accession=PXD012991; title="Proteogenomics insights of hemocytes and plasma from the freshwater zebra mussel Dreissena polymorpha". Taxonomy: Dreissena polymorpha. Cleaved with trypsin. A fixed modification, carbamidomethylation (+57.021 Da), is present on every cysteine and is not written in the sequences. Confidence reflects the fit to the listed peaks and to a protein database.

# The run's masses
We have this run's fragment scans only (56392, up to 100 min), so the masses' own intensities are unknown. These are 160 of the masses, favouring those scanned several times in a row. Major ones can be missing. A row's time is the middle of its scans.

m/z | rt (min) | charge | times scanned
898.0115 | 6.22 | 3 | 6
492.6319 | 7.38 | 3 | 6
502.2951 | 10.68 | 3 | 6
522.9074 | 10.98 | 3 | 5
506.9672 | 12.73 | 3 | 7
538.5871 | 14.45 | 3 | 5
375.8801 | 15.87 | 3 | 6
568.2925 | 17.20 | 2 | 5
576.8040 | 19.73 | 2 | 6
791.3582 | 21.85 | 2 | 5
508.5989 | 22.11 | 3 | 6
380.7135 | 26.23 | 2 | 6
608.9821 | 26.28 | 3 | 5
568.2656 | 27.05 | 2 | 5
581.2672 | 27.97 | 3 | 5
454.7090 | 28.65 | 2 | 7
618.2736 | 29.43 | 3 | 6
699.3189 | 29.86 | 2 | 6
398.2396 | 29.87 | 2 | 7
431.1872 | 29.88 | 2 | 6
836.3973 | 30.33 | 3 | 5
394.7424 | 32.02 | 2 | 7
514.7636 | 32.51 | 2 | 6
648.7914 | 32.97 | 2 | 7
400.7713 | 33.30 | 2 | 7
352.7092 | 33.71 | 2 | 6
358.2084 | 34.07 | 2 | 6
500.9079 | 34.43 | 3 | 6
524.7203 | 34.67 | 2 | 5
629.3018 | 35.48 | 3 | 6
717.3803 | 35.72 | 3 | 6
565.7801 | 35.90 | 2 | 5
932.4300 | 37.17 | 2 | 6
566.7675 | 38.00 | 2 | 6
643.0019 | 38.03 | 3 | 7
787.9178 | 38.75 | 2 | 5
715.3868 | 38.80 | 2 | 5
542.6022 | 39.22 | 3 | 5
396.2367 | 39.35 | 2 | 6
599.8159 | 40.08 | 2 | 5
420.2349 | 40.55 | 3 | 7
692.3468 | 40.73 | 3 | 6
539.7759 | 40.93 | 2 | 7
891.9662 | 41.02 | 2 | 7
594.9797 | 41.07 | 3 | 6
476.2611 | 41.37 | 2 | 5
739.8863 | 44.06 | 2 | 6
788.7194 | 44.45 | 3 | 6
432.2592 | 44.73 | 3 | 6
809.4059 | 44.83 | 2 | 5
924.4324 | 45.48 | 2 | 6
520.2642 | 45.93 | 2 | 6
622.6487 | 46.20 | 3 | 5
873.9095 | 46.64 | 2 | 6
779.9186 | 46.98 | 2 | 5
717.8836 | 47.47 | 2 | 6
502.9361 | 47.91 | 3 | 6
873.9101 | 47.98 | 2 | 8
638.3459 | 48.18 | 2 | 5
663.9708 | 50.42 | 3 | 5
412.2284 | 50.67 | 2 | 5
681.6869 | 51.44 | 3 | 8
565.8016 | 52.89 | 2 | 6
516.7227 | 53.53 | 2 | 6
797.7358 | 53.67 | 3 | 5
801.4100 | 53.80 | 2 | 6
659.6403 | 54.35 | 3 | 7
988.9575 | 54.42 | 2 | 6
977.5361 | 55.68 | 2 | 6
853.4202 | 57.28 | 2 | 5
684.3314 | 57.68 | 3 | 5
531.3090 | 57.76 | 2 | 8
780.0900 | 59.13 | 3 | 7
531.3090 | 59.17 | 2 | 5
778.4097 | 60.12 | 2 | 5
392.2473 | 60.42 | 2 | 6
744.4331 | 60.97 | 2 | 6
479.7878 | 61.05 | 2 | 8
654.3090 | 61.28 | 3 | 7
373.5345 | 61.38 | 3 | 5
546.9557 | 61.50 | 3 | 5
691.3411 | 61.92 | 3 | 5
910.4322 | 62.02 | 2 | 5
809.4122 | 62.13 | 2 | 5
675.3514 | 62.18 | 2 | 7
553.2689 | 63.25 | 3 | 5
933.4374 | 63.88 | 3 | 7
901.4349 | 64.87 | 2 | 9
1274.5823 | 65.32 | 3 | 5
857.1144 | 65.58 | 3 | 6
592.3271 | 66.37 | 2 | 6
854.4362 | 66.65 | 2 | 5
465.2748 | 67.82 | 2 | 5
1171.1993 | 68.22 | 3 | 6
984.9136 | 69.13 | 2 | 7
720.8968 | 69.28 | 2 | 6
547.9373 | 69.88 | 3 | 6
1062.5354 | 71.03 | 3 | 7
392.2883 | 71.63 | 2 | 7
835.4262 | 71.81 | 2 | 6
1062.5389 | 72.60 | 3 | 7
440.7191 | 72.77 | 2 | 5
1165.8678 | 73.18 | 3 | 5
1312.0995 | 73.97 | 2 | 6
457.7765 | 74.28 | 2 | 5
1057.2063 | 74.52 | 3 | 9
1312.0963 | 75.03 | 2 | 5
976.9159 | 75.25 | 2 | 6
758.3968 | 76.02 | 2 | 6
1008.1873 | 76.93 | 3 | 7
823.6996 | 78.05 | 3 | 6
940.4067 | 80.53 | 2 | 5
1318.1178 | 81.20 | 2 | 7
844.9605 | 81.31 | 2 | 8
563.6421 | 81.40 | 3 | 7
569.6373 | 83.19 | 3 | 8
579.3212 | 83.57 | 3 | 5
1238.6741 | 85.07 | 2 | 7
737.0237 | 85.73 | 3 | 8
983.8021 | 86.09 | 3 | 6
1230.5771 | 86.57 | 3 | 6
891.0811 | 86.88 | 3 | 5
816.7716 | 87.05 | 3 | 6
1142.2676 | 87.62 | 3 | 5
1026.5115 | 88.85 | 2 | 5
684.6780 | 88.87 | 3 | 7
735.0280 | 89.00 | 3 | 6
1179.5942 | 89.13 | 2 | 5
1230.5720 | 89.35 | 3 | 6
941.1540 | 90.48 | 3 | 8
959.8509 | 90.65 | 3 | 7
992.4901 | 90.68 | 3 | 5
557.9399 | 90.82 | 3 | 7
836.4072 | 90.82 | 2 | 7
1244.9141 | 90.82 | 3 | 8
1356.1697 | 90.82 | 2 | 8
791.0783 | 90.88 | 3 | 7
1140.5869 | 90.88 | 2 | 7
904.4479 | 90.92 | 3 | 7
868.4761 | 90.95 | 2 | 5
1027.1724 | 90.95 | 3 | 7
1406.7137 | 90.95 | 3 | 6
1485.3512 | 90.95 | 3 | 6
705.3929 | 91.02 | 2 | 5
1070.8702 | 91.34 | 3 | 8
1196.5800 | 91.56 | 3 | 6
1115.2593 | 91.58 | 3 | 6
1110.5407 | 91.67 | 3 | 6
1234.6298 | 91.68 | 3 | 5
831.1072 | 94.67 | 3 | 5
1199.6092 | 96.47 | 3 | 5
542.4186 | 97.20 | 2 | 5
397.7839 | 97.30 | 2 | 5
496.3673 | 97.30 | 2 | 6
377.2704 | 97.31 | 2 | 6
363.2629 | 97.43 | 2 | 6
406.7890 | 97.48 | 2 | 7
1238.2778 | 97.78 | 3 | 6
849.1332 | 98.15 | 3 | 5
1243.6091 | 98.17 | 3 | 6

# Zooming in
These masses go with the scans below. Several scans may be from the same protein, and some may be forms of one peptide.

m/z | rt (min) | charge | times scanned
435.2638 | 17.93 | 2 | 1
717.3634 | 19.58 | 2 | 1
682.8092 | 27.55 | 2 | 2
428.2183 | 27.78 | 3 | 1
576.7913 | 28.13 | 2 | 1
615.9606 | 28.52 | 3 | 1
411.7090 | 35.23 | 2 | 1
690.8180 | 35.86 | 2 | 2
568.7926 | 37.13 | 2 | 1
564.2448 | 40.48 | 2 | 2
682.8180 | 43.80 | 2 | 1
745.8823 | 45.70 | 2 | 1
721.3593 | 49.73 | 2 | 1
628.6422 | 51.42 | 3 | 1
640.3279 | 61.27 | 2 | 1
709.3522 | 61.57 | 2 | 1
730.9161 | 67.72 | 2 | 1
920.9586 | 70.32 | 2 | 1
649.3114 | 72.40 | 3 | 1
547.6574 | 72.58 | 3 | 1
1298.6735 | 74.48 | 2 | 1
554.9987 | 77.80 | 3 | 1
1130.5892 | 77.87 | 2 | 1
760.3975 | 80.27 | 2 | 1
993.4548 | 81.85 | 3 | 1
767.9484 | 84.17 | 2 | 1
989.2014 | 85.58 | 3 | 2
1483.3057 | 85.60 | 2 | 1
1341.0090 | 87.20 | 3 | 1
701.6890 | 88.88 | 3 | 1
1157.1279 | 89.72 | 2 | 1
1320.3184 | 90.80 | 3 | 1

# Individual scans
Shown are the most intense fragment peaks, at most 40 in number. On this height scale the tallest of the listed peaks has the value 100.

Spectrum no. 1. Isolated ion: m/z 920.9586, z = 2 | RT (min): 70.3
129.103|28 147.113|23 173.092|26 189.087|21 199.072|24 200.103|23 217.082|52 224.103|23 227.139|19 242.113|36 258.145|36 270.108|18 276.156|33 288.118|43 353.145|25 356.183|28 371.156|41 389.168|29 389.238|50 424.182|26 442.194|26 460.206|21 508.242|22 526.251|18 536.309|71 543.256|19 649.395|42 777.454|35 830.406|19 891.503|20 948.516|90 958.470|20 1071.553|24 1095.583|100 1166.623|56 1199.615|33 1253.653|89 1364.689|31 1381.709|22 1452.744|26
Call: ATSEAQSAFGNGALFLEK
Confidence: 0.99
Could also be: none found
Assigned peaks:
129.103|28[y1-H2O] 147.113|23[y1] 173.092|26[b2] 189.087|21[int. TS] 199.072|24[int. SE-H2O] 200.103|23[int. AQ] 217.082|52[int. SE] 224.103|23[?] 227.139|19[?] 242.113|36[b3-H2O] 258.145|36[y2-H2O] 270.108|18[int. SEA-H2O] 276.156|33[y2] 288.118|43[int. SEA] 353.145|25[?] 356.183|28[?] 371.156|41[b4-H2O] 389.168|29[b4] 389.238|50[y3] 424.182|26[?] 442.194|26[b5-H2O] 460.206|21[b5] 508.242|22[?] 526.251|18[?] 536.309|71[y4] 543.256|19[?] 649.395|42[y5] 777.454|35[y7] 830.406|19[?] 891.503|20[y8] 948.516|90[y9] 958.470|20[?] 1071.553|24[?] 1095.583|100[y10] 1166.623|56[y11] 1199.615|33[?] 1253.653|89[y12] 1364.689|31[y13-NH3] 1381.709|22[y13] 1452.744|26[y14]

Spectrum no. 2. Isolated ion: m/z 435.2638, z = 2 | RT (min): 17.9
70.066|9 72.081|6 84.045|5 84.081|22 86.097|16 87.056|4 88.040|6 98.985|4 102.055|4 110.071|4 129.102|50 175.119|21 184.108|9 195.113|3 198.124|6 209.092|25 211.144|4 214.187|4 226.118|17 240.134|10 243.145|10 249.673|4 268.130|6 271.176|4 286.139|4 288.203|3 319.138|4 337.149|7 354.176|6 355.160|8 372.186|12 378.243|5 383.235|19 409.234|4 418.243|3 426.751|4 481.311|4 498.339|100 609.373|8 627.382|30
Call: NKEPLIR
Confidence: 0.95
Could also be: none found
Assigned peaks:
70.066|9[Imm-P] 72.081|6[?] 84.045|5[Imm-E-H2O] 84.081|22[Imm-K-NH3] 86.097|16[Imm-L/I] 87.056|4[a1] 88.040|6[?] 98.985|4[?] 102.055|4[Imm-E] 110.071|4[?] 129.102|50[?] 175.119|21[y1] 184.108|9[?] 195.113|3[?] 198.124|6[?] 209.092|25[?] 211.144|4[int. PL] 214.187|4[?] 226.118|17[b2-NH3] 240.134|10[?] 243.145|10[b2] 249.673|4[y4²⁺] 268.130|6[?] 271.176|4[y2-NH3] 286.139|4[?] 288.203|3[y2] 319.138|4[?] 337.149|7[?] 354.176|6[b3-H2O] 355.160|8[b3-NH3] 372.186|12[b3] 378.243|5[y6²⁺] 383.235|19[?] 409.234|4[?] 418.243|3[?] 426.751|4[precursor-NH3²⁺] 481.311|4[y4-NH3] 498.339|100[y4] 609.373|8[y5-H2O] 627.382|30[y5]

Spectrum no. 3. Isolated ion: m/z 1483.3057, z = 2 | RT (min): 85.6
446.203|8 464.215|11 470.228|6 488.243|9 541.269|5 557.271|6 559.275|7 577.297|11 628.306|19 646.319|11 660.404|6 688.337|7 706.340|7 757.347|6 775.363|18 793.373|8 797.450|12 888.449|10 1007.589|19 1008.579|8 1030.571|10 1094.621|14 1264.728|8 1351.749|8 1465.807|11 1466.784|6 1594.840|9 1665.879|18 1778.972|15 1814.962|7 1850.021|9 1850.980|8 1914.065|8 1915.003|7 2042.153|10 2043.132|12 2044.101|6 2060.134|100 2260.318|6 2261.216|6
Call: AFSSALESIPLALAENSGLSPIHTLAEVK
Confidence: 0.99
Could also be: none found
Assigned peaks:
446.203|8[b5-H2O] 464.215|11[b5] 470.228|6[?] 488.243|9[?] 541.269|5[?] 557.271|6[?] 559.275|7[?] 577.297|11[b6] 628.306|19[?] 646.319|11[?] 660.404|6[y6] 688.337|7[b7-H2O] 706.340|7[b7] 757.347|6[?] 775.363|18[b8-H2O] 793.373|8[b8] 797.450|12[y7] 888.449|10[b9-H2O] 1007.589|19[y9] 1008.579|8[?] 1030.571|10[y20²⁺] 1094.621|14[y10] 1264.728|8[y12] 1351.749|8[y13] 1465.807|11[y14] 1466.784|6[?] 1594.840|9[y15] 1665.879|18[y16] 1778.972|15[y17] 1814.962|7[?] 1850.021|9[y18] 1850.980|8[?] 1914.065|8[?] 1915.003|7[?] 2042.153|10[y20-H2O] 2043.132|12[y20-NH3] 2044.101|6[?] 2060.134|100[y20] 2260.318|6[?] 2261.216|6[?]

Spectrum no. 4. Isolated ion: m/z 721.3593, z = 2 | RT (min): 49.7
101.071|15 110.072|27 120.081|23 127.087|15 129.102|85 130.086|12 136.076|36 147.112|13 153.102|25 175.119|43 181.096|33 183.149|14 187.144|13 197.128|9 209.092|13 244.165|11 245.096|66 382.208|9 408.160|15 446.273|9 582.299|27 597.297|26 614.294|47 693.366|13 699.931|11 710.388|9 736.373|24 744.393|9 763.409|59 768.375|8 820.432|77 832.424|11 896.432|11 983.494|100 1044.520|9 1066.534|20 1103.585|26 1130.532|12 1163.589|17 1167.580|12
Call: LTPM[Oxidation]YGPGYTGLR
Confidence: 0.99
Could also be: none found
Assigned peaks:
101.071|15[?] 110.072|27[?] 120.081|23[?] 127.087|15[?] 129.102|85[?] 130.086|12[?] 136.076|36[Imm-Y] 147.112|13[?] 153.102|25[?] 175.119|43[y1] 181.096|33[?] 183.149|14[?] 187.144|13[a2] 197.128|9[b2-H2O] 209.092|13[?] 244.165|11[?] 245.096|66[int. PM[Oxidation]] 382.208|9[y7²⁺] 408.160|15[int. PM[Oxidation]Y] 446.273|9[y4] 582.299|27[y11-CH4SO²⁺] 597.297|26[?] 614.294|47[y11²⁺] 693.366|13[?] 699.931|11[?] 710.388|9[?] 736.373|24[?] 744.393|9[?] 763.409|59[y7] 768.375|8[?] 820.432|77[y8] 832.424|11[?] 896.432|11[?] 983.494|100[y9] 1044.520|9[?] 1066.534|20[y10-CH4SO] 1103.585|26[?] 1130.532|12[y10] 1163.589|17[y11-CH4SO] 1167.580|12[?]

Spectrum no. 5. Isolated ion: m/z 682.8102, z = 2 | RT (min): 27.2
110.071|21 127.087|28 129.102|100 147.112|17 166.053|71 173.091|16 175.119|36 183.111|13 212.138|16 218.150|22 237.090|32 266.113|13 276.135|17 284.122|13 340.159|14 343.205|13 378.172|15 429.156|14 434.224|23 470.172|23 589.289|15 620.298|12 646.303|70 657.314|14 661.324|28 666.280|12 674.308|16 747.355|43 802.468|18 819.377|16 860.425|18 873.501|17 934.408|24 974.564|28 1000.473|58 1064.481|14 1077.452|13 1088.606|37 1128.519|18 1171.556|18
Call: IDDIRANSDQAM[Oxidation]
Confidence: 0.45
Could also be: other (0.55)
Assigned peaks:
110.071|21[?] 127.087|28[?] 129.102|100[?] 147.112|17[?] 166.053|71[y1] 173.091|16[y2-CH4SO] 175.119|36[?] 183.111|13[?] 212.138|16[?] 218.150|22[?] 237.090|32[y2] 266.113|13[?] 276.135|17[?] 284.122|13[?] 340.159|14[?] 343.205|13[?] 378.172|15[?] 429.156|14[?] 434.224|23[b8-H2O²⁺] 470.172|23[?] 589.289|15[?] 620.298|12[?] 646.303|70[?] 657.314|14[?] 661.324|28[?] 666.280|12[?] 674.308|16[precursor-NH3²⁺] 747.355|43[?] 802.468|18[?] 819.377|16[?] 860.425|18[?] 873.501|17[?] 934.408|24[?] 974.564|28[?] 1000.473|58[b9] 1064.481|14[?] 1077.452|13[?] 1088.606|37[?] 1128.519|18[b10] 1171.556|18[?]

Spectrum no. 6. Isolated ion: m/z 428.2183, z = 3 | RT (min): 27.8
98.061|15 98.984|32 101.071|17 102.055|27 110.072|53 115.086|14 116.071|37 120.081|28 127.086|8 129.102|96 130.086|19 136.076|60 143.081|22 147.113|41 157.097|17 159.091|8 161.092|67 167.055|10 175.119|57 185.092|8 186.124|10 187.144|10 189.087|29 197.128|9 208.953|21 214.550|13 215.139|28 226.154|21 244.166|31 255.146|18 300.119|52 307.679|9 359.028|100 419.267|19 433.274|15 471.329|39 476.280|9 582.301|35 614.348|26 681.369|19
Call: no peptide assigned

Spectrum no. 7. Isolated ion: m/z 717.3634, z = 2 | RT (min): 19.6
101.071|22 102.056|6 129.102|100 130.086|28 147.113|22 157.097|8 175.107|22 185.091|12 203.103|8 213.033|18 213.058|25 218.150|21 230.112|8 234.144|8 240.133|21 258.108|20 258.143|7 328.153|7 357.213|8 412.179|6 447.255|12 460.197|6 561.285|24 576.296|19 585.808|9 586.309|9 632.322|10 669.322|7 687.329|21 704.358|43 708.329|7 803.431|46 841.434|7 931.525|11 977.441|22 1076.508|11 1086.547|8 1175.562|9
Call: KEVVTEDAPTESK via the M+1 peak
Confidence: 0.99
Could also be: none found
Assigned peaks:
101.071|22[?] 102.056|6[Imm-E] 129.102|100[y1-H2O] 130.086|28[y1-NH3] 147.113|22[y1] 157.097|8[?] 175.107|22[?] 185.091|12[?] 203.103|8[?] 213.033|18[?] 213.058|25[?] 218.150|21[?] 230.112|8[?] 234.144|8[y2] 240.133|21[b2-H2O] 258.108|20[?] 258.143|7[b2] 328.153|7[?] 357.213|8[b3] 412.179|6[?] 447.255|12[?] 460.197|6[?] 561.285|24[y5] 576.296|19[?] 585.808|9[?] 586.309|9[?] 632.322|10[y6] 669.322|7[?] 687.329|21[?] 704.358|43[?] 708.329|7[?] 803.431|46[?] 841.434|7[?] 931.525|11[?] 977.441|22[y9] 1076.508|11[y10] 1086.547|8[?] 1175.562|9[y11]

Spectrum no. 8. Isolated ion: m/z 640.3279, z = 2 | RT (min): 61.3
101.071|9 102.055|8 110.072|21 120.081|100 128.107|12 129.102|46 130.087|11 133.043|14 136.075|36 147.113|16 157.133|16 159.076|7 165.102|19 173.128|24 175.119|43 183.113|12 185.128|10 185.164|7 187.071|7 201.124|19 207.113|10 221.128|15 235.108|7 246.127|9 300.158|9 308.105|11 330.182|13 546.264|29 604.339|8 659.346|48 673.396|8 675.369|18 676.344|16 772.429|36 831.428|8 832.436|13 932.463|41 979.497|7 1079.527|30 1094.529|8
Call: VTFCLLNQER
Confidence: 0.99
Could also be: none found
Assigned peaks:
101.071|9[Imm-Q] 102.055|8[Imm-E] 110.072|21[?] 120.081|100[Imm-F] 128.107|12[?] 129.102|46[?] 130.087|11[?] 133.043|14[Imm-C(cam)] 136.075|36[?] 147.113|16[?] 157.133|16[?] 159.076|7[?] 165.102|19[?] 173.128|24[a2] 175.119|43[y1] 183.113|12[b2-H2O] 185.128|10[?] 185.164|7[?] 187.071|7[?] 201.124|19[b2] 207.113|10[?] 221.128|15[?] 235.108|7[?] 246.127|9[?] 300.158|9[?] 308.105|11[int. FC] 330.182|13[y5²⁺] 546.264|29[y4] 604.339|8[?] 659.346|48[y5] 673.396|8[?] 675.369|18[?] 676.344|16[?] 772.429|36[y6] 831.428|8[?] 832.436|13[?] 932.463|41[y7] 979.497|7[?] 1079.527|30[y8] 1094.529|8[?]

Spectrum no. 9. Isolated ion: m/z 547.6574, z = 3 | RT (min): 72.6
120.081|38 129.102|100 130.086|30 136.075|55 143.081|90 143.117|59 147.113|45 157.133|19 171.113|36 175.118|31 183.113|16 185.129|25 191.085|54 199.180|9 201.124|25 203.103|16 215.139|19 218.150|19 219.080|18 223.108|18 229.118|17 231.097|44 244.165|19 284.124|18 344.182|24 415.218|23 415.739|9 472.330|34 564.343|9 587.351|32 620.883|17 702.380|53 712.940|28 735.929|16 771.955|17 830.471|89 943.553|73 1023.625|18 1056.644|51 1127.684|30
Call: VATELALIKDDILAR
Confidence: 0.99
Could also be: none found
Assigned peaks:
120.081|38[?] 129.102|100[?] 130.086|30[?] 136.075|55[?] 143.081|90[?] 143.117|59[a2] 147.113|45[?] 157.133|19[int. LA-CO] 171.113|36[b2] 175.118|31[y1] 183.113|16[?] 185.129|25[int. LA] 191.085|54[?] 199.180|9[?] 201.124|25[int. DI-CO] 203.103|16[int. TE-CO] 215.139|19[?] 218.150|19[?] 219.080|18[?] 223.108|18[?] 229.118|17[int. DI] 231.097|44[int. TE] 244.165|19[a3] 284.124|18[?] 344.182|24[int. TEL] 415.218|23[int. ATEL] 415.739|9[y7²⁺] 472.330|34[y4] 564.343|9[y10²⁺] 587.351|32[y5] 620.883|17[y11²⁺] 702.380|53[y6] 712.940|28[?] 735.929|16[y13²⁺] 771.955|17[?] 830.471|89[y7] 943.553|73[y8] 1023.625|18[?] 1056.644|51[y9] 1127.684|30[y10]

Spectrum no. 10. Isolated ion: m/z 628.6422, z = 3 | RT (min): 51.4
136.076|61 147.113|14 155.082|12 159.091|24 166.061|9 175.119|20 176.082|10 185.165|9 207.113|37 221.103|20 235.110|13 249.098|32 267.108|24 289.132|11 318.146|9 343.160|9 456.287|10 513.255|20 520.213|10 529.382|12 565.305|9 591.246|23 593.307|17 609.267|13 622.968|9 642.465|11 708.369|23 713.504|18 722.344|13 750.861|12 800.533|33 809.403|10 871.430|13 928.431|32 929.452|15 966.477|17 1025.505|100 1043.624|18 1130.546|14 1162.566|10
Call: EHGVDAIHPGYGFLSER
Confidence: 0.90
Could also be: none found
Assigned peaks:
136.076|61[Imm-Y] 147.113|14[?] 155.082|12[int. PG] 159.091|24[?] 166.061|9[?] 175.119|20[y1] 176.082|10[?] 185.165|9[?] 207.113|37[?] 221.103|20[?] 235.110|13[?] 249.098|32[b2-H2O] 267.108|24[b2] 289.132|11[?] 318.146|9[int. PGY] 343.160|9[int. GVDA] 456.287|10[?] 513.255|20[y9²⁺] 520.213|10[b5-H2O] 529.382|12[?] 565.305|9[?] 591.246|23[b6-H2O] 593.307|17[?] 609.267|13[b6] 622.968|9[precursor-NH3³⁺] 642.465|11[?] 708.369|23[y6] 713.504|18[?] 722.344|13[b7] 750.861|12[?] 800.533|33[?] 809.403|10[y15²⁺] 871.430|13[y7] 928.431|32[?] 929.452|15[?] 966.477|17[?] 1025.505|100[y9] 1043.624|18[?] 1130.546|14[?] 1162.566|10[y10]

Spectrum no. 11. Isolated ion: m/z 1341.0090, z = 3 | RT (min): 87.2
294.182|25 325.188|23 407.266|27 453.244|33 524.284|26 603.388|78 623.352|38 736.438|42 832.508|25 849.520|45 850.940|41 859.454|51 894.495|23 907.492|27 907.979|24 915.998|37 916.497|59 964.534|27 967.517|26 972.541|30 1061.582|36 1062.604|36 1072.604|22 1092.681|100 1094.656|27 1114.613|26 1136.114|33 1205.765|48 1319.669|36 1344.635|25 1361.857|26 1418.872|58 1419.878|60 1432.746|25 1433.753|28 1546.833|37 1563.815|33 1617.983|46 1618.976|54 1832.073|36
Call: QAAIEAGVQVVPGTPGPVESAQQALEFCETYGMPVIFK via the M+2 peak
Confidence: 0.40
Could also be: other (0.60)
Assigned peaks:
294.182|25[y2] 325.188|23[?] 407.266|27[y3] 453.244|33[?] 524.284|26[?] 603.388|78[y5] 623.352|38[?] 736.438|42[?] 832.508|25[?] 849.520|45[?] 850.940|41[?] 859.454|51[?] 894.495|23[?] 907.492|27[?] 907.979|24[?] 915.998|37[?] 916.497|59[?] 964.534|27[?] 967.517|26[b10] 972.541|30[?] 1061.582|36[?] 1062.604|36[?] 1072.604|22[?] 1092.681|100[?] 1094.656|27[?] 1114.613|26[?] 1136.114|33[?] 1205.765|48[?] 1319.669|36[?] 1344.635|25[y11] 1361.857|26[?] 1418.872|58[?] 1419.878|60[?] 1432.746|25[?] 1433.753|28[?] 1546.833|37[?] 1563.815|33[?] 1617.983|46[?] 1618.976|54[?] 1832.073|36[?]

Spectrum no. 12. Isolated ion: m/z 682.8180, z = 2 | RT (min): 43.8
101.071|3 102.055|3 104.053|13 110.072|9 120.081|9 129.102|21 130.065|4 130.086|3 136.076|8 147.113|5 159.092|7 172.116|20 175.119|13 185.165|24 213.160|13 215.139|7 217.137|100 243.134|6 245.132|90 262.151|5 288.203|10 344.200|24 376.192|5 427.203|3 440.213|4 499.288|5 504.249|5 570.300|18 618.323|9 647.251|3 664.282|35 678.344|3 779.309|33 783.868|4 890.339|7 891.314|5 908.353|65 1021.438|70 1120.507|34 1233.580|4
Call: MLVIEDCQNSR
Confidence: 0.99
Could also be: none found
Assigned peaks:
101.071|3[Imm-Q] 102.055|3[Imm-E] 104.053|13[Imm-M] 110.072|9[?] 120.081|9[?] 129.102|21[?] 130.065|4[?] 130.086|3[?] 136.076|8[?] 147.113|5[?] 159.092|7[?] 172.116|20[?] 175.119|13[y1] 185.165|24[int. LV-CO] 213.160|13[int. LV] 215.139|7[int. IE-CO] 217.137|100[a2] 243.134|6[int. IE] 245.132|90[b2] 262.151|5[y2] 288.203|10[?] 344.200|24[b3] 376.192|5[y3] 427.203|3[?] 440.213|4[?] 499.288|5[?] 504.249|5[y4] 570.300|18[?] 618.323|9[?] 647.251|3[y5-NH3] 664.282|35[y5] 678.344|3[?] 779.309|33[y6] 783.868|4[?] 890.339|7[y7-H2O] 891.314|5[?] 908.353|65[y7] 1021.438|70[y8] 1120.507|34[y9] 1233.580|4[y10]

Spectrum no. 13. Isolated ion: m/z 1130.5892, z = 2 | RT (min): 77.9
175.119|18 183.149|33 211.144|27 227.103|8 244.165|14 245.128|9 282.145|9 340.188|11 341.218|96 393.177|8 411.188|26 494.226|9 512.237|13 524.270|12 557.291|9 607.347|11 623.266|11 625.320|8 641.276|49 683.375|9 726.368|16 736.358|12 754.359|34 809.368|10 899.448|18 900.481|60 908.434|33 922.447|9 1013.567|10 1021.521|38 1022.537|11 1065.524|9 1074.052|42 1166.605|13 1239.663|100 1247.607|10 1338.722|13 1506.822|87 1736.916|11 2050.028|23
Call: LPPSETEPAVPEIPFVSEPPK
Confidence: 0.99
Could also be: none found
Assigned peaks:
175.119|18[?] 183.149|33[a2] 211.144|27[b2] 227.103|8[int. EP] 244.165|14[y2] 245.128|9[int. PF] 282.145|9[int. PPS] 340.188|11[int. PEI] 341.218|96[y3] 393.177|8[?] 411.188|26[int. PPSE] 494.226|9[?] 512.237|13[int. PPSET] 524.270|12[b5] 557.291|9[y5] 607.347|11[int. PAVPEI] 623.266|11[?] 625.320|8[b6] 641.276|49[int. PPSETE] 683.375|9[int. PEIPFV] 726.368|16[a7] 736.358|12[b7-H2O] 754.359|34[b7] 809.368|10[?] 899.448|18[?] 900.481|60[y8] 908.434|33[?] 922.447|9[b9] 1013.567|10[y9] 1021.521|38[b10] 1022.537|11[?] 1065.524|9[y20-NH3²⁺] 1074.052|42[y20²⁺] 1166.605|13[?] 1239.663|100[y11] 1247.607|10[b12] 1338.722|13[y12] 1506.822|87[y14] 1736.916|11[y16] 2050.028|23[y19]

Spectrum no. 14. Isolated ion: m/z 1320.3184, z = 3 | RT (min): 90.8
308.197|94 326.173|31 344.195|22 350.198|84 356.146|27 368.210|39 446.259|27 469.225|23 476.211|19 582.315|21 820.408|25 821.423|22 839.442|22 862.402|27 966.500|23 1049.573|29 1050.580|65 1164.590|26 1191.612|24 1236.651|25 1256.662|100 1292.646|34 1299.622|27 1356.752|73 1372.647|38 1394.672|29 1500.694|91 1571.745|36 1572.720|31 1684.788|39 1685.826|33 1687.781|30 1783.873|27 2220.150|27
Call: LMVQLSQSQDDEIGDGTTGVVVLAGALMEHAEQMLDR via the M+2 peak
Confidence: 0.55
Could also be: other (0.45)
Assigned peaks:
308.197|94[?] 326.173|31[?] 344.195|22[b3] 350.198|84[?] 356.146|27[?] 368.210|39[?] 446.259|27[?] 469.225|23[?] 476.211|19[?] 582.315|21[?] 820.408|25[?] 821.423|22[?] 839.442|22[?] 862.402|27[y7] 966.500|23[?] 1049.573|29[?] 1050.580|65[?] 1164.590|26[?] 1191.612|24[?] 1236.651|25[?] 1256.662|100[?] 1292.646|34[?] 1299.622|27[?] 1356.752|73[?] 1372.647|38[y11] 1394.672|29[?] 1500.694|91[y13] 1571.745|36[y14] 1572.720|31[?] 1684.788|39[y15] 1685.826|33[?] 1687.781|30[?] 1783.873|27[y16] 2220.150|27[?]

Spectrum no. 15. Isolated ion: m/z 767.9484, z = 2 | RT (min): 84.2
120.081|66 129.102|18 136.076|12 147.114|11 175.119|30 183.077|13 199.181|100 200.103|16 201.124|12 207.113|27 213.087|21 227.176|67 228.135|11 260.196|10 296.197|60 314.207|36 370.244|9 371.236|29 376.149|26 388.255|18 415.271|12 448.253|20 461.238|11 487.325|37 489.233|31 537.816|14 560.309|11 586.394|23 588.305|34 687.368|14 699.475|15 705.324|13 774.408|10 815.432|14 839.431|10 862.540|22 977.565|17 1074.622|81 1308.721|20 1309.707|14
Call: LLSFPDYLVVQLK
Confidence: 0.99
Could also be: none found
Assigned peaks:
120.081|66[Imm-F] 129.102|18[y1-H2O] 136.076|12[Imm-Y] 147.114|11[y1] 175.119|30[?] 183.077|13[?] 199.181|100[a2] 200.103|16[?] 201.124|12[int. LS] 207.113|27[?] 213.087|21[int. PD] 227.176|67[b2] 228.135|11[int. VQ] 260.196|10[y2] 296.197|60[b3-H2O] 314.207|36[b3] 370.244|9[y3-H2O] 371.236|29[?] 376.149|26[int. PDY] 388.255|18[y3] 415.271|12[?] 448.253|20[?] 461.238|11[?] 487.325|37[y4] 489.233|31[int. PDYL] 537.816|14[y9²⁺] 560.309|11[?] 586.394|23[y5] 588.305|34[int. PDYLV] 687.368|14[int. PDYLVV] 699.475|15[y6] 705.324|13[?] 774.408|10[?] 815.432|14[?] 839.431|10[?] 862.540|22[y7] 977.565|17[y8] 1074.622|81[y9] 1308.721|20[y11] 1309.707|14[?]

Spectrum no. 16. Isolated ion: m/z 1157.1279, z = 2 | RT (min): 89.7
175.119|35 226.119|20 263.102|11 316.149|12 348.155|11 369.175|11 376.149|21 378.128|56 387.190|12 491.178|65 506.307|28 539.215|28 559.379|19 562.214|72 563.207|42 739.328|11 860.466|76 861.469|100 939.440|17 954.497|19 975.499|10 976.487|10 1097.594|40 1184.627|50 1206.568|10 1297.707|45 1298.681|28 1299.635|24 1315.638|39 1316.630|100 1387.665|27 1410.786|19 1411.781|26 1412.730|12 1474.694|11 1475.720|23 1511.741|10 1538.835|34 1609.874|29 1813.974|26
Call: LDSALGFAGAIISPYYDSLLVK
Confidence: 0.90
Could also be: none found
Assigned peaks:
175.119|35[?] 226.119|20[?] 263.102|11[?] 316.149|12[b3] 348.155|11[int. SPY] 369.175|11[b4-H2O] 376.149|21[?] 378.128|56[?] 387.190|12[b4] 491.178|65[?] 506.307|28[?] 539.215|28[int. PYYD] 559.379|19[y5] 562.214|72[?] 563.207|42[?] 739.328|11[int. PYYDSL] 860.466|76[?] 861.469|100[?] 939.440|17[?] 954.497|19[?] 975.499|10[?] 976.487|10[?] 1097.594|40[y9] 1184.627|50[y10] 1206.568|10[?] 1297.707|45[y11] 1298.681|28[?] 1299.635|24[?] 1315.638|39[?] 1316.630|100[?] 1387.665|27[?] 1410.786|19[y12] 1411.781|26[y12 M+1] 1412.730|12[?] 1474.694|11[?] 1475.720|23[?] 1511.741|10[?] 1538.835|34[y14] 1609.874|29[y15] 1813.974|26[y17]

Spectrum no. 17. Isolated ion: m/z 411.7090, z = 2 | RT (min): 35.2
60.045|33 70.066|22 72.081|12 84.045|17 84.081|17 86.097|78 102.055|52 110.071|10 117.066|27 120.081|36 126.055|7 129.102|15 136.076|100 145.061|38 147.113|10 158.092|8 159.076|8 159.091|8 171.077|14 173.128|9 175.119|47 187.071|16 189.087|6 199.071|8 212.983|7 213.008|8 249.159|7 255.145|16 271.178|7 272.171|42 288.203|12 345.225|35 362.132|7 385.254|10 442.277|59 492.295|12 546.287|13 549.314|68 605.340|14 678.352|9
Call: SGEGFGIR
Confidence: 0.99
Could also be: none found
Assigned peaks:
60.045|33[a1] 70.066|22[?] 72.081|12[?] 84.045|17[Imm-E-H2O] 84.081|17[?] 86.097|78[Imm-L/I] 102.055|52[Imm-E] 110.071|10[?] 117.066|27[a2] 120.081|36[Imm-F] 126.055|7[?] 129.102|15[?] 136.076|100[?] 145.061|38[b2] 147.113|10[?] 158.092|8[y1-NH3] 159.076|8[int. GE-CO] 159.091|8[?] 171.077|14[?] 173.128|9[?] 175.119|47[y1] 187.071|16[int. GE] 189.087|6[?] 199.071|8[?] 212.983|7[?] 213.008|8[?] 249.159|7[?] 255.145|16[?] 271.178|7[y2-NH3] 272.171|42[?] 288.203|12[y2] 345.225|35[y3] 362.132|7[?] 385.254|10[?] 442.277|59[?] 492.295|12[y4] 546.287|13[?] 549.314|68[y5] 605.340|14[?] 678.352|9[y6]

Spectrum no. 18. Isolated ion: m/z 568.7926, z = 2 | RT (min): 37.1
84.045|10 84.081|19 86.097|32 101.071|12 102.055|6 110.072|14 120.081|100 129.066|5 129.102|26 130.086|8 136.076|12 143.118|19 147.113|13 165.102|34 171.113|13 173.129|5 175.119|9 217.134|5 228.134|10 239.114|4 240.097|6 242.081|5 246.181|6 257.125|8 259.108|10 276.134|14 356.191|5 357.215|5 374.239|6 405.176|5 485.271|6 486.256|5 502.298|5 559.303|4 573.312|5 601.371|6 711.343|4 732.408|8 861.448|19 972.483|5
Call: FQEMVQQVK
Confidence: 0.99
Could also be: none found
Assigned peaks:
84.045|10[Imm-E-H2O] 84.081|19[Imm-K-NH3] 86.097|32[?] 101.071|12[Imm-Q] 102.055|6[Imm-E] 110.072|14[?] 120.081|100[Imm-F] 129.066|5[?] 129.102|26[y1-H2O] 130.086|8[y1-NH3] 136.076|12[?] 143.118|19[?] 147.113|13[y1] 165.102|34[?] 171.113|13[?] 173.129|5[?] 175.119|9[?] 217.134|5[?] 228.134|10[int. VQ] 239.114|4[?] 240.097|6[?] 242.081|5[?] 246.181|6[y2] 257.125|8[int. QQ] 259.108|10[b2-NH3] 276.134|14[b2] 356.191|5[int. VQQ] 357.215|5[y3-NH3] 374.239|6[y3] 405.176|5[b3] 485.271|6[y4-NH3] 486.256|5[y8-H2O²⁺] 502.298|5[y4] 559.303|4[?] 573.312|5[?] 601.371|6[y5] 711.343|4[?] 732.408|8[y6] 861.448|19[y7] 972.483|5[y8-NH3]

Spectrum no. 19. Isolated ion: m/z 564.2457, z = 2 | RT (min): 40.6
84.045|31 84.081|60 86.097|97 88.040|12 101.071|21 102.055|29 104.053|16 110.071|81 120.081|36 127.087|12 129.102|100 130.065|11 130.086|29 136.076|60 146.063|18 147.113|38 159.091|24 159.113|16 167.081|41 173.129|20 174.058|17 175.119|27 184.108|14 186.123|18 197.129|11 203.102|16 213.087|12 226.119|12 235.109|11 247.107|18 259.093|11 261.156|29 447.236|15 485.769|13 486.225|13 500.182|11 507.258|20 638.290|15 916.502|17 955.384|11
Call: QMEEYWNK
Confidence: 0.90
Could also be: none found
Assigned peaks:
84.045|31[Imm-E-H2O] 84.081|60[Imm-K-NH3] 86.097|97[?] 88.040|12[?] 101.071|21[a1] 102.055|29[Imm-E] 104.053|16[Imm-M] 110.071|81[?] 120.081|36[?] 127.087|12[?] 129.102|100[y1-H2O] 130.065|11[?] 130.086|29[y1-NH3] 136.076|60[Imm-Y] 146.063|18[?] 147.113|38[y1] 159.091|24[Imm-W] 159.113|16[?] 167.081|41[?] 173.129|20[?] 174.058|17[?] 175.119|27[?] 184.108|14[?] 186.123|18[?] 197.129|11[?] 203.102|16[?] 213.087|12[?] 226.119|12[?] 235.109|11[?] 247.107|18[?] 259.093|11[?] 261.156|29[y2] 447.236|15[y3] 485.769|13[?] 486.225|13[?] 500.182|11[b4-H2O] 507.258|20[?] 638.290|15[?] 916.502|17[?] 955.384|11[?]

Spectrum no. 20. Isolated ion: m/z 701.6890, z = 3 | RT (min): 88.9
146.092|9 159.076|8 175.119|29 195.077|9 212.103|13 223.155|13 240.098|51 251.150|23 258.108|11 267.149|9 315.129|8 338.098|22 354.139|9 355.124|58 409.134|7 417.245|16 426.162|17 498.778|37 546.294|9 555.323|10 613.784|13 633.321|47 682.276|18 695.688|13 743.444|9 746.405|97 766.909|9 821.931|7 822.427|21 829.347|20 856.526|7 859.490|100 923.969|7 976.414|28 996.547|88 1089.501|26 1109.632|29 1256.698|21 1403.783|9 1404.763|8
Call: QQDAQEFFLHLLSELER
Confidence: 0.99
Could also be: none found
Assigned peaks:
146.092|9[?] 159.076|8[?] 175.119|29[y1] 195.077|9[?] 212.103|13[?] 223.155|13[int. LH-CO] 240.098|51[b2-NH3] 251.150|23[int. LH] 258.108|11[int. QE] 267.149|9[?] 315.129|8[int. QDA] 338.098|22[?] 354.139|9[b3-H2O] 355.124|58[b3-NH3] 409.134|7[?] 417.245|16[y3] 426.162|17[b4-NH3] 498.778|37[y8²⁺] 546.294|9[y4] 555.323|10[y9²⁺] 613.784|13[b10-H2O²⁺] 633.321|47[y5] 682.276|18[b6-H2O] 695.688|13[precursor-H2O³⁺] 743.444|9[?] 746.405|97[y6] 766.909|9[y12²⁺] 821.931|7[y13-H2O²⁺] 822.427|21[y13-NH3²⁺] 829.347|20[b7-H2O] 856.526|7[?] 859.490|100[y7] 923.969|7[y15²⁺] 976.414|28[b8-H2O] 996.547|88[y8] 1089.501|26[b9-H2O] 1109.632|29[y9] 1256.698|21[y10] 1403.783|9[?] 1404.763|8[?]

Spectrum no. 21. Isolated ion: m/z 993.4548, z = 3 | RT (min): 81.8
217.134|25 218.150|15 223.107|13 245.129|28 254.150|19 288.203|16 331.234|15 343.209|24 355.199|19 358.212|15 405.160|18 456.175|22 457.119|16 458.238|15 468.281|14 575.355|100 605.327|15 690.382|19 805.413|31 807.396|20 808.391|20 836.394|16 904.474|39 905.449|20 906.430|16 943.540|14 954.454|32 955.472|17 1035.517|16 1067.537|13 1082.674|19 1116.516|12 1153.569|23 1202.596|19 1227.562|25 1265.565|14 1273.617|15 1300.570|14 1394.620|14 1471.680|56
Call: LGTITPDGADVYSYEEDDMVDDPFLAK via the M+2 peak
Confidence: 0.90
Could also be: none found
Assigned peaks:
217.134|25[?] 218.150|15[y2] 223.107|13[?] 245.129|28[?] 254.150|19[b3-H2O] 288.203|16[?] 331.234|15[y3] 343.209|24[?] 355.199|19[?] 358.212|15[int. PFL] 405.160|18[?] 456.175|22[int. PDGAD] 457.119|16[?] 458.238|15[?] 468.281|14[b5-H2O] 575.355|100[y5] 605.327|15[?] 690.382|19[y6] 805.413|31[y7] 807.396|20[?] 808.391|20[?] 836.394|16[?] 904.474|39[y8] 905.449|20[?] 906.430|16[?] 943.540|14[?] 954.454|32[?] 955.472|17[?] 1035.517|16[y9] 1067.537|13[?] 1082.674|19[?] 1116.516|12[?] 1153.569|23[?] 1202.596|19[?] 1227.562|25[?] 1265.565|14[y11] 1273.617|15[?] 1300.570|14[?] 1394.620|14[y12] 1471.680|56[?]

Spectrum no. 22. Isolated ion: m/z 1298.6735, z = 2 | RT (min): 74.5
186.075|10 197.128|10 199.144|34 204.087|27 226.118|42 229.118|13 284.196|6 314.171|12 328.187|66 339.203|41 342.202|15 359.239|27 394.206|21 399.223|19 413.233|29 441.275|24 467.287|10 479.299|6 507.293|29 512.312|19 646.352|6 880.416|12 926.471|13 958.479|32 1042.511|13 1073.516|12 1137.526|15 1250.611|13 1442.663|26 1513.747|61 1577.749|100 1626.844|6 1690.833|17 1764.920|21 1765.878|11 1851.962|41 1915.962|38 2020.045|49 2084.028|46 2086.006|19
Call: VVEIAPAPQLPTEIQESM[Oxidation]TADAIR via the M+1 peak
Confidence: 0.99
Could also be: none found
Assigned peaks:
186.075|10[?] 197.128|10[?] 199.144|34[b2] 204.087|27[?] 226.118|42[int. PQ] 229.118|13[int. VE] 284.196|6[?] 314.171|12[int. EIA] 328.187|66[b3] 339.203|41[int. PQL] 342.202|15[int. VEI] 359.239|27[y3] 394.206|21[int. PAPQ] 399.223|19[?] 413.233|29[?] 441.275|24[b4] 467.287|10[?] 479.299|6[?] 507.293|29[int. PAPQL] 512.312|19[b5] 646.352|6[y6] 880.416|12[y8] 926.471|13[y17-CH4SO²⁺] 958.479|32[y17²⁺] 1042.511|13[y19²⁺] 1073.516|12[y10-CH4SO] 1137.526|15[y10] 1250.611|13[y11] 1442.663|26[?] 1513.747|61[y14-CH4SO] 1577.749|100[y14] 1626.844|6[y15-CH4SO] 1690.833|17[y15] 1764.920|21[?] 1765.878|11[?] 1851.962|41[?] 1915.962|38[y17] 2020.045|49[y19-CH4SO] 2084.028|46[y19] 2086.006|19[?]

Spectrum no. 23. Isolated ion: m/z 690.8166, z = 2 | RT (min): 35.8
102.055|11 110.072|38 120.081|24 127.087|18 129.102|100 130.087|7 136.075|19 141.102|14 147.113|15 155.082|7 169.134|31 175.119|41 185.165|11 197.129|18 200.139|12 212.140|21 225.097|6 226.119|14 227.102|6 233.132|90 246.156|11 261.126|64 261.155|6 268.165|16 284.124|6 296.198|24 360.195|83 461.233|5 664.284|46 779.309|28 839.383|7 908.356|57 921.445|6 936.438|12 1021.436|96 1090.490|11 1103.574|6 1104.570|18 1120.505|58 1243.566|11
Relative to scan 12, this peptide measures about 16.00 Da heavier. The peaks in common include scan 12's y1, y5, y6, y7, y8 and y9. Shifted by that mass: that scan's b2 to 261.126, b3 to 360.195.
Call: M[Oxidation]LVIEDCQNSR
Confidence: 0.99
Could also be: none found
Assigned peaks:
102.055|11[Imm-E] 110.072|38[?] 120.081|24[?] 127.087|18[?] 129.102|100[?] 130.087|7[?] 136.075|19[?] 141.102|14[?] 147.113|15[?] 155.082|7[?] 169.134|31[?] 175.119|41[y1] 185.165|11[?] 197.129|18[b2-CH4SO] 200.139|12[?] 212.140|21[?] 225.097|6[?] 226.119|14[?] 227.102|6[?] 233.132|90[a2] 246.156|11[?] 261.126|64[b2] 261.155|6[?] 268.165|16[?] 284.124|6[?] 296.198|24[b3-CH4SO] 360.195|83[b3] 461.233|5[?] 664.284|46[y5] 779.309|28[y6] 839.383|7[?] 908.356|57[y7] 921.445|6[?] 936.438|12[?] 1021.436|96[y8] 1090.490|11[?] 1103.574|6[?] 1104.570|18[?] 1120.505|58[y9] 1243.566|11[?]

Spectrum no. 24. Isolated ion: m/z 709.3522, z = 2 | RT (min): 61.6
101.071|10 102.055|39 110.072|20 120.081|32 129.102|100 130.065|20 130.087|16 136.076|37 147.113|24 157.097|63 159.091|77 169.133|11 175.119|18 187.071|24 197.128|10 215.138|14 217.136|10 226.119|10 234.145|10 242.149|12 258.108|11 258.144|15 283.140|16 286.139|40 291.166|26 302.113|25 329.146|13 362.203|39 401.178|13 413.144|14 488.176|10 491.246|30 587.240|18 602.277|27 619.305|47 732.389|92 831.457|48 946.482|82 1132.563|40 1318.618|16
Call: VGEWDVIQEAGSK
Confidence: 0.99
Could also be: none found
Assigned peaks:
101.071|10[Imm-Q] 102.055|39[Imm-E] 110.072|20[?] 120.081|32[?] 129.102|100[a2] 130.065|20[?] 130.087|16[y1-NH3] 136.076|37[?] 147.113|24[y1] 157.097|63[b2] 159.091|77[Imm-W] 169.133|11[?] 175.119|18[?] 187.071|24[int. GE] 197.128|10[?] 215.138|14[?] 217.136|10[?] 226.119|10[?] 234.145|10[y2] 242.149|12[int. IQ] 258.108|11[int. QE] 258.144|15[a3] 283.140|16[?] 286.139|40[b3] 291.166|26[y3] 302.113|25[int. WD] 329.146|13[int. QEA] 362.203|39[y4] 401.178|13[?] 413.144|14[?] 488.176|10[int. GEWD] 491.246|30[y5] 587.240|18[b5] 602.277|27[y6-NH3] 619.305|47[y6] 732.389|92[y7] 831.457|48[y8] 946.482|82[y9] 1132.563|40[y10] 1318.618|16[y12]

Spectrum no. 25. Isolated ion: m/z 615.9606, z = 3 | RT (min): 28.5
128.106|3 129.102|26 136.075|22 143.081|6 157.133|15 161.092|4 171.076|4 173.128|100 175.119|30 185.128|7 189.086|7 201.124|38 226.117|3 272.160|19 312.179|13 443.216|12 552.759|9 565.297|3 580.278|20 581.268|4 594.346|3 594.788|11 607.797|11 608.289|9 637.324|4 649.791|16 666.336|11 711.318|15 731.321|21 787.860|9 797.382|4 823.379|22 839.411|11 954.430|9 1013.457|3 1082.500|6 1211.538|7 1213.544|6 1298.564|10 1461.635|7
Call: TVAIYSEQDKMHMHR
Confidence: 0.99
Could also be: none found
Assigned peaks:
128.106|3[?] 129.102|26[?] 136.075|22[Imm-Y] 143.081|6[?] 157.133|15[int. AI-CO] 161.092|4[?] 171.076|4[?] 173.128|100[a2] 175.119|30[y1] 185.128|7[int. AI] 189.086|7[?] 201.124|38[b2] 226.117|3[?] 272.160|19[b3] 312.179|13[y2] 443.216|12[y3] 552.759|9[?] 565.297|3[?] 580.278|20[y4] 581.268|4[?] 594.346|3[?] 594.788|11[?] 607.797|11[?] 608.289|9[?] 637.324|4[?] 649.791|16[y10²⁺] 666.336|11[?] 711.318|15[y5] 731.321|21[y11²⁺] 787.860|9[y12²⁺] 797.382|4[?] 823.379|22[y13²⁺] 839.411|11[y6] 954.430|9[y7] 1013.457|3[?] 1082.500|6[y8] 1211.538|7[y9] 1213.544|6[?] 1298.564|10[y10] 1461.635|7[y11]

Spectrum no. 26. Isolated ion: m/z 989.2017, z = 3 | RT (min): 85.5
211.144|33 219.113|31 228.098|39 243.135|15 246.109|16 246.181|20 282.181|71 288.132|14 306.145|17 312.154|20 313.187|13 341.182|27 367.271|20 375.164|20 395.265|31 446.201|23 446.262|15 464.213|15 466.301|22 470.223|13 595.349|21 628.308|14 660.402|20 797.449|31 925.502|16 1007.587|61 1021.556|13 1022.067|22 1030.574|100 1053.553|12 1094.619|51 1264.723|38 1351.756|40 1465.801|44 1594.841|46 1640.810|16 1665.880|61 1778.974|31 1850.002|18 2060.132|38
Same neutral mass as scan 3, in a different charge state and at about the same time. The peaks in common include scan 3's y13, y14, y15, y16, y17, y18, y20 and y20²⁺.
Call: AFSSALESIPLALAENSGLSPIHTLAEVK
Confidence: 0.99
Could also be: none found
Assigned peaks:
211.144|33[int. IP] 219.113|31[b2] 228.098|39[int. SSA-H2O] 243.135|15[int. LE] 246.109|16[int. SSA] 246.181|20[y2] 282.181|71[int. PLA] 288.132|14[b3-H2O] 306.145|17[b3] 312.154|20[?] 313.187|13[?] 341.182|27[?] 367.271|20[?] 375.164|20[b4-H2O] 395.265|31[int. IPLA] 446.201|23[b5-H2O] 446.262|15[y4] 464.213|15[b5] 466.301|22[int. PLALA] 470.223|13[?] 595.349|21[y11-H2O²⁺] 628.308|14[?] 660.402|20[?] 797.449|31[y7] 925.502|16[y18²⁺] 1007.587|61[y9] 1021.556|13[?] 1022.067|22[y20-NH3²⁺] 1030.574|100[y20²⁺] 1053.553|12[?] 1094.619|51[y10] 1264.723|38[y12] 1351.756|40[y13] 1465.801|44[y14] 1594.841|46[y15] 1640.810|16[?] 1665.880|61[y16] 1778.974|31[y17] 1850.002|18[y18] 2060.132|38[y20]

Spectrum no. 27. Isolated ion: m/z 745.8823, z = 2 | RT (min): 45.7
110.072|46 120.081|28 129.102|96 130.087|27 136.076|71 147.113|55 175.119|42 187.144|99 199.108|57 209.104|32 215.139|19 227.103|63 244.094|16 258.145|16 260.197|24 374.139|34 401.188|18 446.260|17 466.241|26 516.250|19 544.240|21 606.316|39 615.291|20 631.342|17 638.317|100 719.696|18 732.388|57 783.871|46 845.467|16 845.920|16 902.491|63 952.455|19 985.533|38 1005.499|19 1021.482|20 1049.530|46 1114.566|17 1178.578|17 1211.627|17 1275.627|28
Call: TLPEM[Oxidation]GLTQDQIK via the M+1 peak
Confidence: 0.99
Could also be: none found
Assigned peaks:
110.072|46[?] 120.081|28[?] 129.102|96[y1-H2O] 130.087|27[y1-NH3] 136.076|71[?] 147.113|55[y1] 175.119|42[?] 187.144|99[a2] 199.108|57[?] 209.104|32[?] 215.139|19[b2] 227.103|63[?] 244.094|16[?] 258.145|16[?] 260.197|24[y2] 374.139|34[int. PEM[Oxidation]] 401.188|18[?] 446.260|17[?] 466.241|26[?] 516.250|19[?] 544.240|21[int. PEM[Oxidation]GL] 606.316|39[y11-CH4SO²⁺] 615.291|20[?] 631.342|17[y5] 638.317|100[y11²⁺] 719.696|18[?] 732.388|57[y6] 783.871|46[?] 845.467|16[y7] 845.920|16[?] 902.491|63[y8] 952.455|19[?] 985.533|38[y9-CH4SO] 1005.499|19[?] 1021.482|20[?] 1049.530|46[y9] 1114.566|17[?] 1178.578|17[y10] 1211.627|17[y11-CH4SO] 1275.627|28[y11]

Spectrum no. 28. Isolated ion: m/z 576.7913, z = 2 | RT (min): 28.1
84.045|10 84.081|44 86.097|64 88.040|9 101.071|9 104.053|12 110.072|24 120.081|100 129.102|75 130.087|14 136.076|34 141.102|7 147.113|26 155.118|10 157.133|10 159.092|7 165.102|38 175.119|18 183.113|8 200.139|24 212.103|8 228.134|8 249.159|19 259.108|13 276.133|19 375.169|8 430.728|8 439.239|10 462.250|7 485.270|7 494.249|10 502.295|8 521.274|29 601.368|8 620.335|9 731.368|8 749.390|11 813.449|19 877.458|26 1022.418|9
Relative to scan 18, this peptide measures about 16.00 Da heavier. Shared peaks include that scan's b2, y1, y4 and y5. Shifted by that mass: scan 18's y7 to 877.458.
Call: FQEM[Oxidation]VQQVK
Confidence: 0.99
Could also be: none found
Assigned peaks:
84.045|10[Imm-E-H2O] 84.081|44[Imm-K-NH3] 86.097|64[?] 88.040|9[?] 101.071|9[Imm-Q] 104.053|12[Imm-M] 110.072|24[?] 120.081|100[Imm-F] 129.102|75[y1-H2O] 130.087|14[y1-NH3] 136.076|34[?] 141.102|7[?] 147.113|26[y1] 155.118|10[?] 157.133|10[?] 159.092|7[?] 165.102|38[?] 175.119|18[?] 183.113|8[?] 200.139|24[?] 212.103|8[?] 228.134|8[?] 249.159|19[?] 259.108|13[b2-NH3] 276.133|19[b2] 375.169|8[int. M[Oxidation]VQ] 430.728|8[?] 439.239|10[?] 462.250|7[?] 485.270|7[y4-NH3] 494.249|10[y8-H2O²⁺] 502.295|8[y4] 521.274|29[?] 601.368|8[y5] 620.335|9[?] 731.368|8[y6-NH3] 749.390|11[?] 813.449|19[y7-CH4SO] 877.458|26[y7] 1022.418|9[?]

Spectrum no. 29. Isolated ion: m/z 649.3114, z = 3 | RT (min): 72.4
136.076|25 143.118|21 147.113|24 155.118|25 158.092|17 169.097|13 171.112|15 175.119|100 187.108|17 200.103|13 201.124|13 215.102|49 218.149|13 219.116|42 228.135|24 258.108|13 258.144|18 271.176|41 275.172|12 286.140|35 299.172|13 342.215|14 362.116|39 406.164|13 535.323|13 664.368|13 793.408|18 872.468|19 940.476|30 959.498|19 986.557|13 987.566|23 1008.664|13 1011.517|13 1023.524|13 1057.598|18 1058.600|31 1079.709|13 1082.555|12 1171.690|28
Call: no confident match

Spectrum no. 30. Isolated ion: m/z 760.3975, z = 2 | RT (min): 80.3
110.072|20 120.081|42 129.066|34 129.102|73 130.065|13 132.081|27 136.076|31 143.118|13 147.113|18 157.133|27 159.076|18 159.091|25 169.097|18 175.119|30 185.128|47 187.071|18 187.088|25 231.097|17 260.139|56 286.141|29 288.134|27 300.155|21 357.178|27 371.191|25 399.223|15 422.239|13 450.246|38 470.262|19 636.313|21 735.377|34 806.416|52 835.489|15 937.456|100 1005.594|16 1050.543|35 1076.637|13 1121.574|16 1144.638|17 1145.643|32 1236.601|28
Call: IAVDAIMAVADFQR
Confidence: 0.99
Could also be: none found
Assigned peaks:
110.072|20[?] 120.081|42[Imm-F] 129.066|34[?] 129.102|73[?] 130.065|13[?] 132.081|27[?] 136.076|31[?] 143.118|13[?] 147.113|18[?] 157.133|27[a2] 159.076|18[int. DA-CO] 159.091|25[?] 169.097|18[?] 175.119|30[y1] 185.128|47[b2] 187.071|18[int. DA] 187.088|25[?] 231.097|17[?] 260.139|56[?] 286.141|29[int. AVD] 288.134|27[?] 300.155|21[int. DAI] 357.178|27[int. AVDA] 371.191|25[?] 399.223|15[b4] 422.239|13[?] 450.246|38[y3] 470.262|19[b5] 636.313|21[y5] 735.377|34[y6] 806.416|52[y7] 835.489|15[?] 937.456|100[y8] 1005.594|16[?] 1050.543|35[y9] 1076.637|13[?] 1121.574|16[y10] 1144.638|17[?] 1145.643|32[?] 1236.601|28[y11]

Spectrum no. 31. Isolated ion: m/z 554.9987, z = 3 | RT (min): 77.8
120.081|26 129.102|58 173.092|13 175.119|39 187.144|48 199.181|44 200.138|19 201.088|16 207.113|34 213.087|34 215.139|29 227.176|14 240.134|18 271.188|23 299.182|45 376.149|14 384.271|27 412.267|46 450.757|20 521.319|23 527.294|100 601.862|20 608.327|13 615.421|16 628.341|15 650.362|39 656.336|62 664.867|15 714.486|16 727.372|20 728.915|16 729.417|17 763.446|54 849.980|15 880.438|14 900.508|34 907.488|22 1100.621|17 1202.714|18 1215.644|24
Relative to scan 15, this peptide measures about 128.09 Da heavier. Recurring here: scan 15's b2. Shifted by that mass, divided by the ion's charge: scan 15's y4 to 615.421 (y5 here), y5 to 714.486 (y6 here), y9 to 1202.714 (y10 here), y9²⁺ to 601.862 (y10²⁺ here).
Call: LLSFPDYLVVQLKK
Confidence: 0.90
Could also be: none found
Assigned peaks:
120.081|26[Imm-F] 129.102|58[y1-H2O] 173.092|13[?] 175.119|39[?] 187.144|48[?] 199.181|44[a2] 200.138|19[?] 201.088|16[?] 207.113|34[?] 213.087|34[?] 215.139|29[?] 227.176|14[b2] 240.134|18[?] 271.188|23[?] 299.182|45[?] 376.149|14[?] 384.271|27[?] 412.267|46[?] 450.757|20[?] 521.319|23[?] 527.294|100[?] 601.862|20[y10²⁺] 608.327|13[?] 615.421|16[y5] 628.341|15[?] 650.362|39[?] 656.336|62[?] 664.867|15[?] 714.486|16[y6] 727.372|20[?] 728.915|16[?] 729.417|17[?] 763.446|54[?] 849.980|15[?] 880.438|14[?] 900.508|34[?] 907.488|22[?] 1100.621|17[?] 1202.714|18[y10] 1215.644|24[?]

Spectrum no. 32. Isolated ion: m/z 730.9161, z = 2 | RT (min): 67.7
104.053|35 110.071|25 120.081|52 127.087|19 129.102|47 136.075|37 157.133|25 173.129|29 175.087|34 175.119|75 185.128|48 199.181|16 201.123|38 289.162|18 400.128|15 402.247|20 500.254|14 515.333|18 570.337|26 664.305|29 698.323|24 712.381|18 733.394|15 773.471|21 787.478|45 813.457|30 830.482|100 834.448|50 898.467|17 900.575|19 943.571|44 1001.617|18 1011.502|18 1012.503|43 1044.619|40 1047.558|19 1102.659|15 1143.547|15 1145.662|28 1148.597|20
Call: LAMTTLGSK[Carbamyl]IINR
Confidence: 0.90
Could also be: none found
Assigned peaks:
104.053|35[Imm-M] 110.071|25[?] 120.081|52[?] 127.087|19[?] 129.102|47[?] 136.075|37[?] 157.133|25[a2] 173.129|29[?] 175.087|34[?] 175.119|75[y1] 185.128|48[b2] 199.181|16[?] 201.123|38[?] 289.162|18[y2] 400.128|15[?] 402.247|20[y3] 500.254|14[b5-H2O] 515.333|18[y4] 570.337|26[?] 664.305|29[?] 698.323|24[?] 712.381|18[?] 733.394|15[?] 773.471|21[y6] 787.478|45[?] 813.457|30[y7-NH3] 830.482|100[y7] 834.448|50[?] 898.467|17[?] 900.575|19[?] 943.571|44[y8] 1001.617|18[?] 1011.502|18[?] 1012.503|43[?] 1044.619|40[y9] 1047.558|19[?] 1102.659|15[?] 1143.547|15[?] 1145.662|28[y10] 1148.597|20[?]

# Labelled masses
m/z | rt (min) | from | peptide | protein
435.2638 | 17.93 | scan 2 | NKEPLIR | T-complex protein 1 subunit epsilon (A0A9D3YRZ6)
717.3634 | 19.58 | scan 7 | KEVVTEDAPTESK via the M+1 peak | ubiquitinyl hydrolase 1 (A0A9D4GZ72)
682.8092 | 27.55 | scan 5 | IDDIRANSDQAM[Oxidation] (only a guess) | T-complex protein 1 subunit epsilon (A0A9D3YRZ6), if the peptide is right
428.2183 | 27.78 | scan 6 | not assigned | -
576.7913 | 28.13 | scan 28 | FQEM[Oxidation]VQQVK | T-complex protein 1 subunit epsilon (A0A9D3YRZ6)
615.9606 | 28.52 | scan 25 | TVAIYSEQDKMHMHR | Pyruvate carboxylase (A0A9D4LCL5)
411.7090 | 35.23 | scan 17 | SGEGFGIR | Pyruvate carboxylase (A0A9D4LCL5)
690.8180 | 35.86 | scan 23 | M[Oxidation]LVIEDCQNSR | T-complex protein 1 subunit epsilon (A0A9D3YRZ6)
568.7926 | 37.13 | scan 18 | FQEMVQQVK | T-complex protein 1 subunit epsilon (A0A9D3YRZ6)
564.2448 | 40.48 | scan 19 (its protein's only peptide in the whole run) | QMEEYWNK | Succinate dehydrogenase cytochrome b560 subunit, mitochondrial (A0A9D3YHK1) (rests on one peptide)
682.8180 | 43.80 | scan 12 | MLVIEDCQNSR | T-complex protein 1 subunit epsilon (A0A9D3YRZ6)
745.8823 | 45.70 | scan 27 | TLPEM[Oxidation]GLTQDQIK via the M+1 peak | Pyruvate carboxylase (A0A9D4LCL5)
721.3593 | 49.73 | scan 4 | LTPM[Oxidation]YGPGYTGLR | ubiquitinyl hydrolase 1 (A0A9D4GZ72)
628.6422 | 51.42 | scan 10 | EHGVDAIHPGYGFLSER | Pyruvate carboxylase (A0A9D4LCL5)
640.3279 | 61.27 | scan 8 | VTFCLLNQER | Uncharacterized protein (A0A9D4FBW9)
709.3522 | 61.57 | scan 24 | VGEWDVIQEAGSK | ubiquitinyl hydrolase 1 (A0A9D4GZ72)
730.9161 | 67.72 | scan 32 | LAMTTLGSK[Carbamyl]IINR | T-complex protein 1 subunit epsilon (A0A9D3YRZ6)
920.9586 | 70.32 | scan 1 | ATSEAQSAFGNGALFLEK | Pyruvate carboxylase (A0A9D4LCL5)
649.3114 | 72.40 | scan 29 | not assigned | -
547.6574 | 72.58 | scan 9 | VATELALIKDDILAR | Uncharacterized protein (A0A9D4FBW9)
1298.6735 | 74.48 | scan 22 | VVEIAPAPQLPTEIQESM[Oxidation]TADAIR via the M+1 peak | Pyruvate carboxylase (A0A9D4LCL5)
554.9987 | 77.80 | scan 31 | LLSFPDYLVVQLKK | ubiquitinyl hydrolase 1 (A0A9D4GZ72)
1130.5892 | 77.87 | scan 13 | LPPSETEPAVPEIPFVSEPPK | Pyruvate carboxylase (A0A9D4LCL5)
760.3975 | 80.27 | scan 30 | IAVDAIMAVADFQR | T-complex protein 1 subunit epsilon (A0A9D3YRZ6)
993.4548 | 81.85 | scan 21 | LGTITPDGADVYSYEEDDMVDDPFLAK via the M+2 peak | ubiquitinyl hydrolase 1 (A0A9D4GZ72)
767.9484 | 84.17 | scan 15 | LLSFPDYLVVQLK | ubiquitinyl hydrolase 1 (A0A9D4GZ72)
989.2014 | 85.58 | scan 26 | AFSSALESIPLALAENSGLSPIHTLAEVK | T-complex protein 1 subunit epsilon (A0A9D3YRZ6)
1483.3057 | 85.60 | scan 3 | AFSSALESIPLALAENSGLSPIHTLAEVK | T-complex protein 1 subunit epsilon (A0A9D3YRZ6)
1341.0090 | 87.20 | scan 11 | QAAIEAGVQVVPGTPGPVESAQQALEFCETYGMPVIFK via the M+2 peak (only a guess) | Pyruvate carboxylase (A0A9D4LCL5), if the peptide is right
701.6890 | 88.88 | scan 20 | QQDAQEFFLHLLSELER | ubiquitinyl hydrolase 1 (A0A9D4GZ72)
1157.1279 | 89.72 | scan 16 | LDSALGFAGAIISPYYDSLLVK | Pyruvate carboxylase (A0A9D4LCL5)
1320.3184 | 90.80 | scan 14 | LMVQLSQSQDDEIGDGTTGVVVLAGALMEHAEQMLDR via the M+2 peak (uncertain) | T-complex protein 1 subunit epsilon (A0A9D3YRZ6), if the peptide is right

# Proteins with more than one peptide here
- Scans 1, 10, 13, 16, 17, 22, 25 and 27: 8 peptides of Pyruvate carboxylase (DPMN_097245, A0A9D4LCL5). These scans cover residues 82-96, 127-143, 239-256, 293-316, 375-387, 418-447 and 539-559 of its 761 residues. Scan 11 may belong here too.
- Scans 2, 3, 12, 18, 23, 26, 28, 30 and 32: 6 peptides of T-complex protein 1 subunit epsilon (DPMN_078867, A0A9D3YRZ6). These scans cover residues 161-180, 188-201, 285-293, 371-381 and 450-478 of its 541 residues. Scans 5 and 14 may belong here too.
- Scans 4, 7, 15, 20, 21, 24 and 31: 7 peptides of ubiquitinyl hydrolase 1 (DPMN_125927, A0A9D4GZ72). These scans cover residues 193-205, 357-383, 413-438, 536-552 and 667-680 of its 780 residues.
- Scans 8 and 9: 2 peptides of Uncharacterized protein (DPMN_148529, A0A9D4FBW9). These scans cover residues 105-119 and 318-327 of its 404 residues.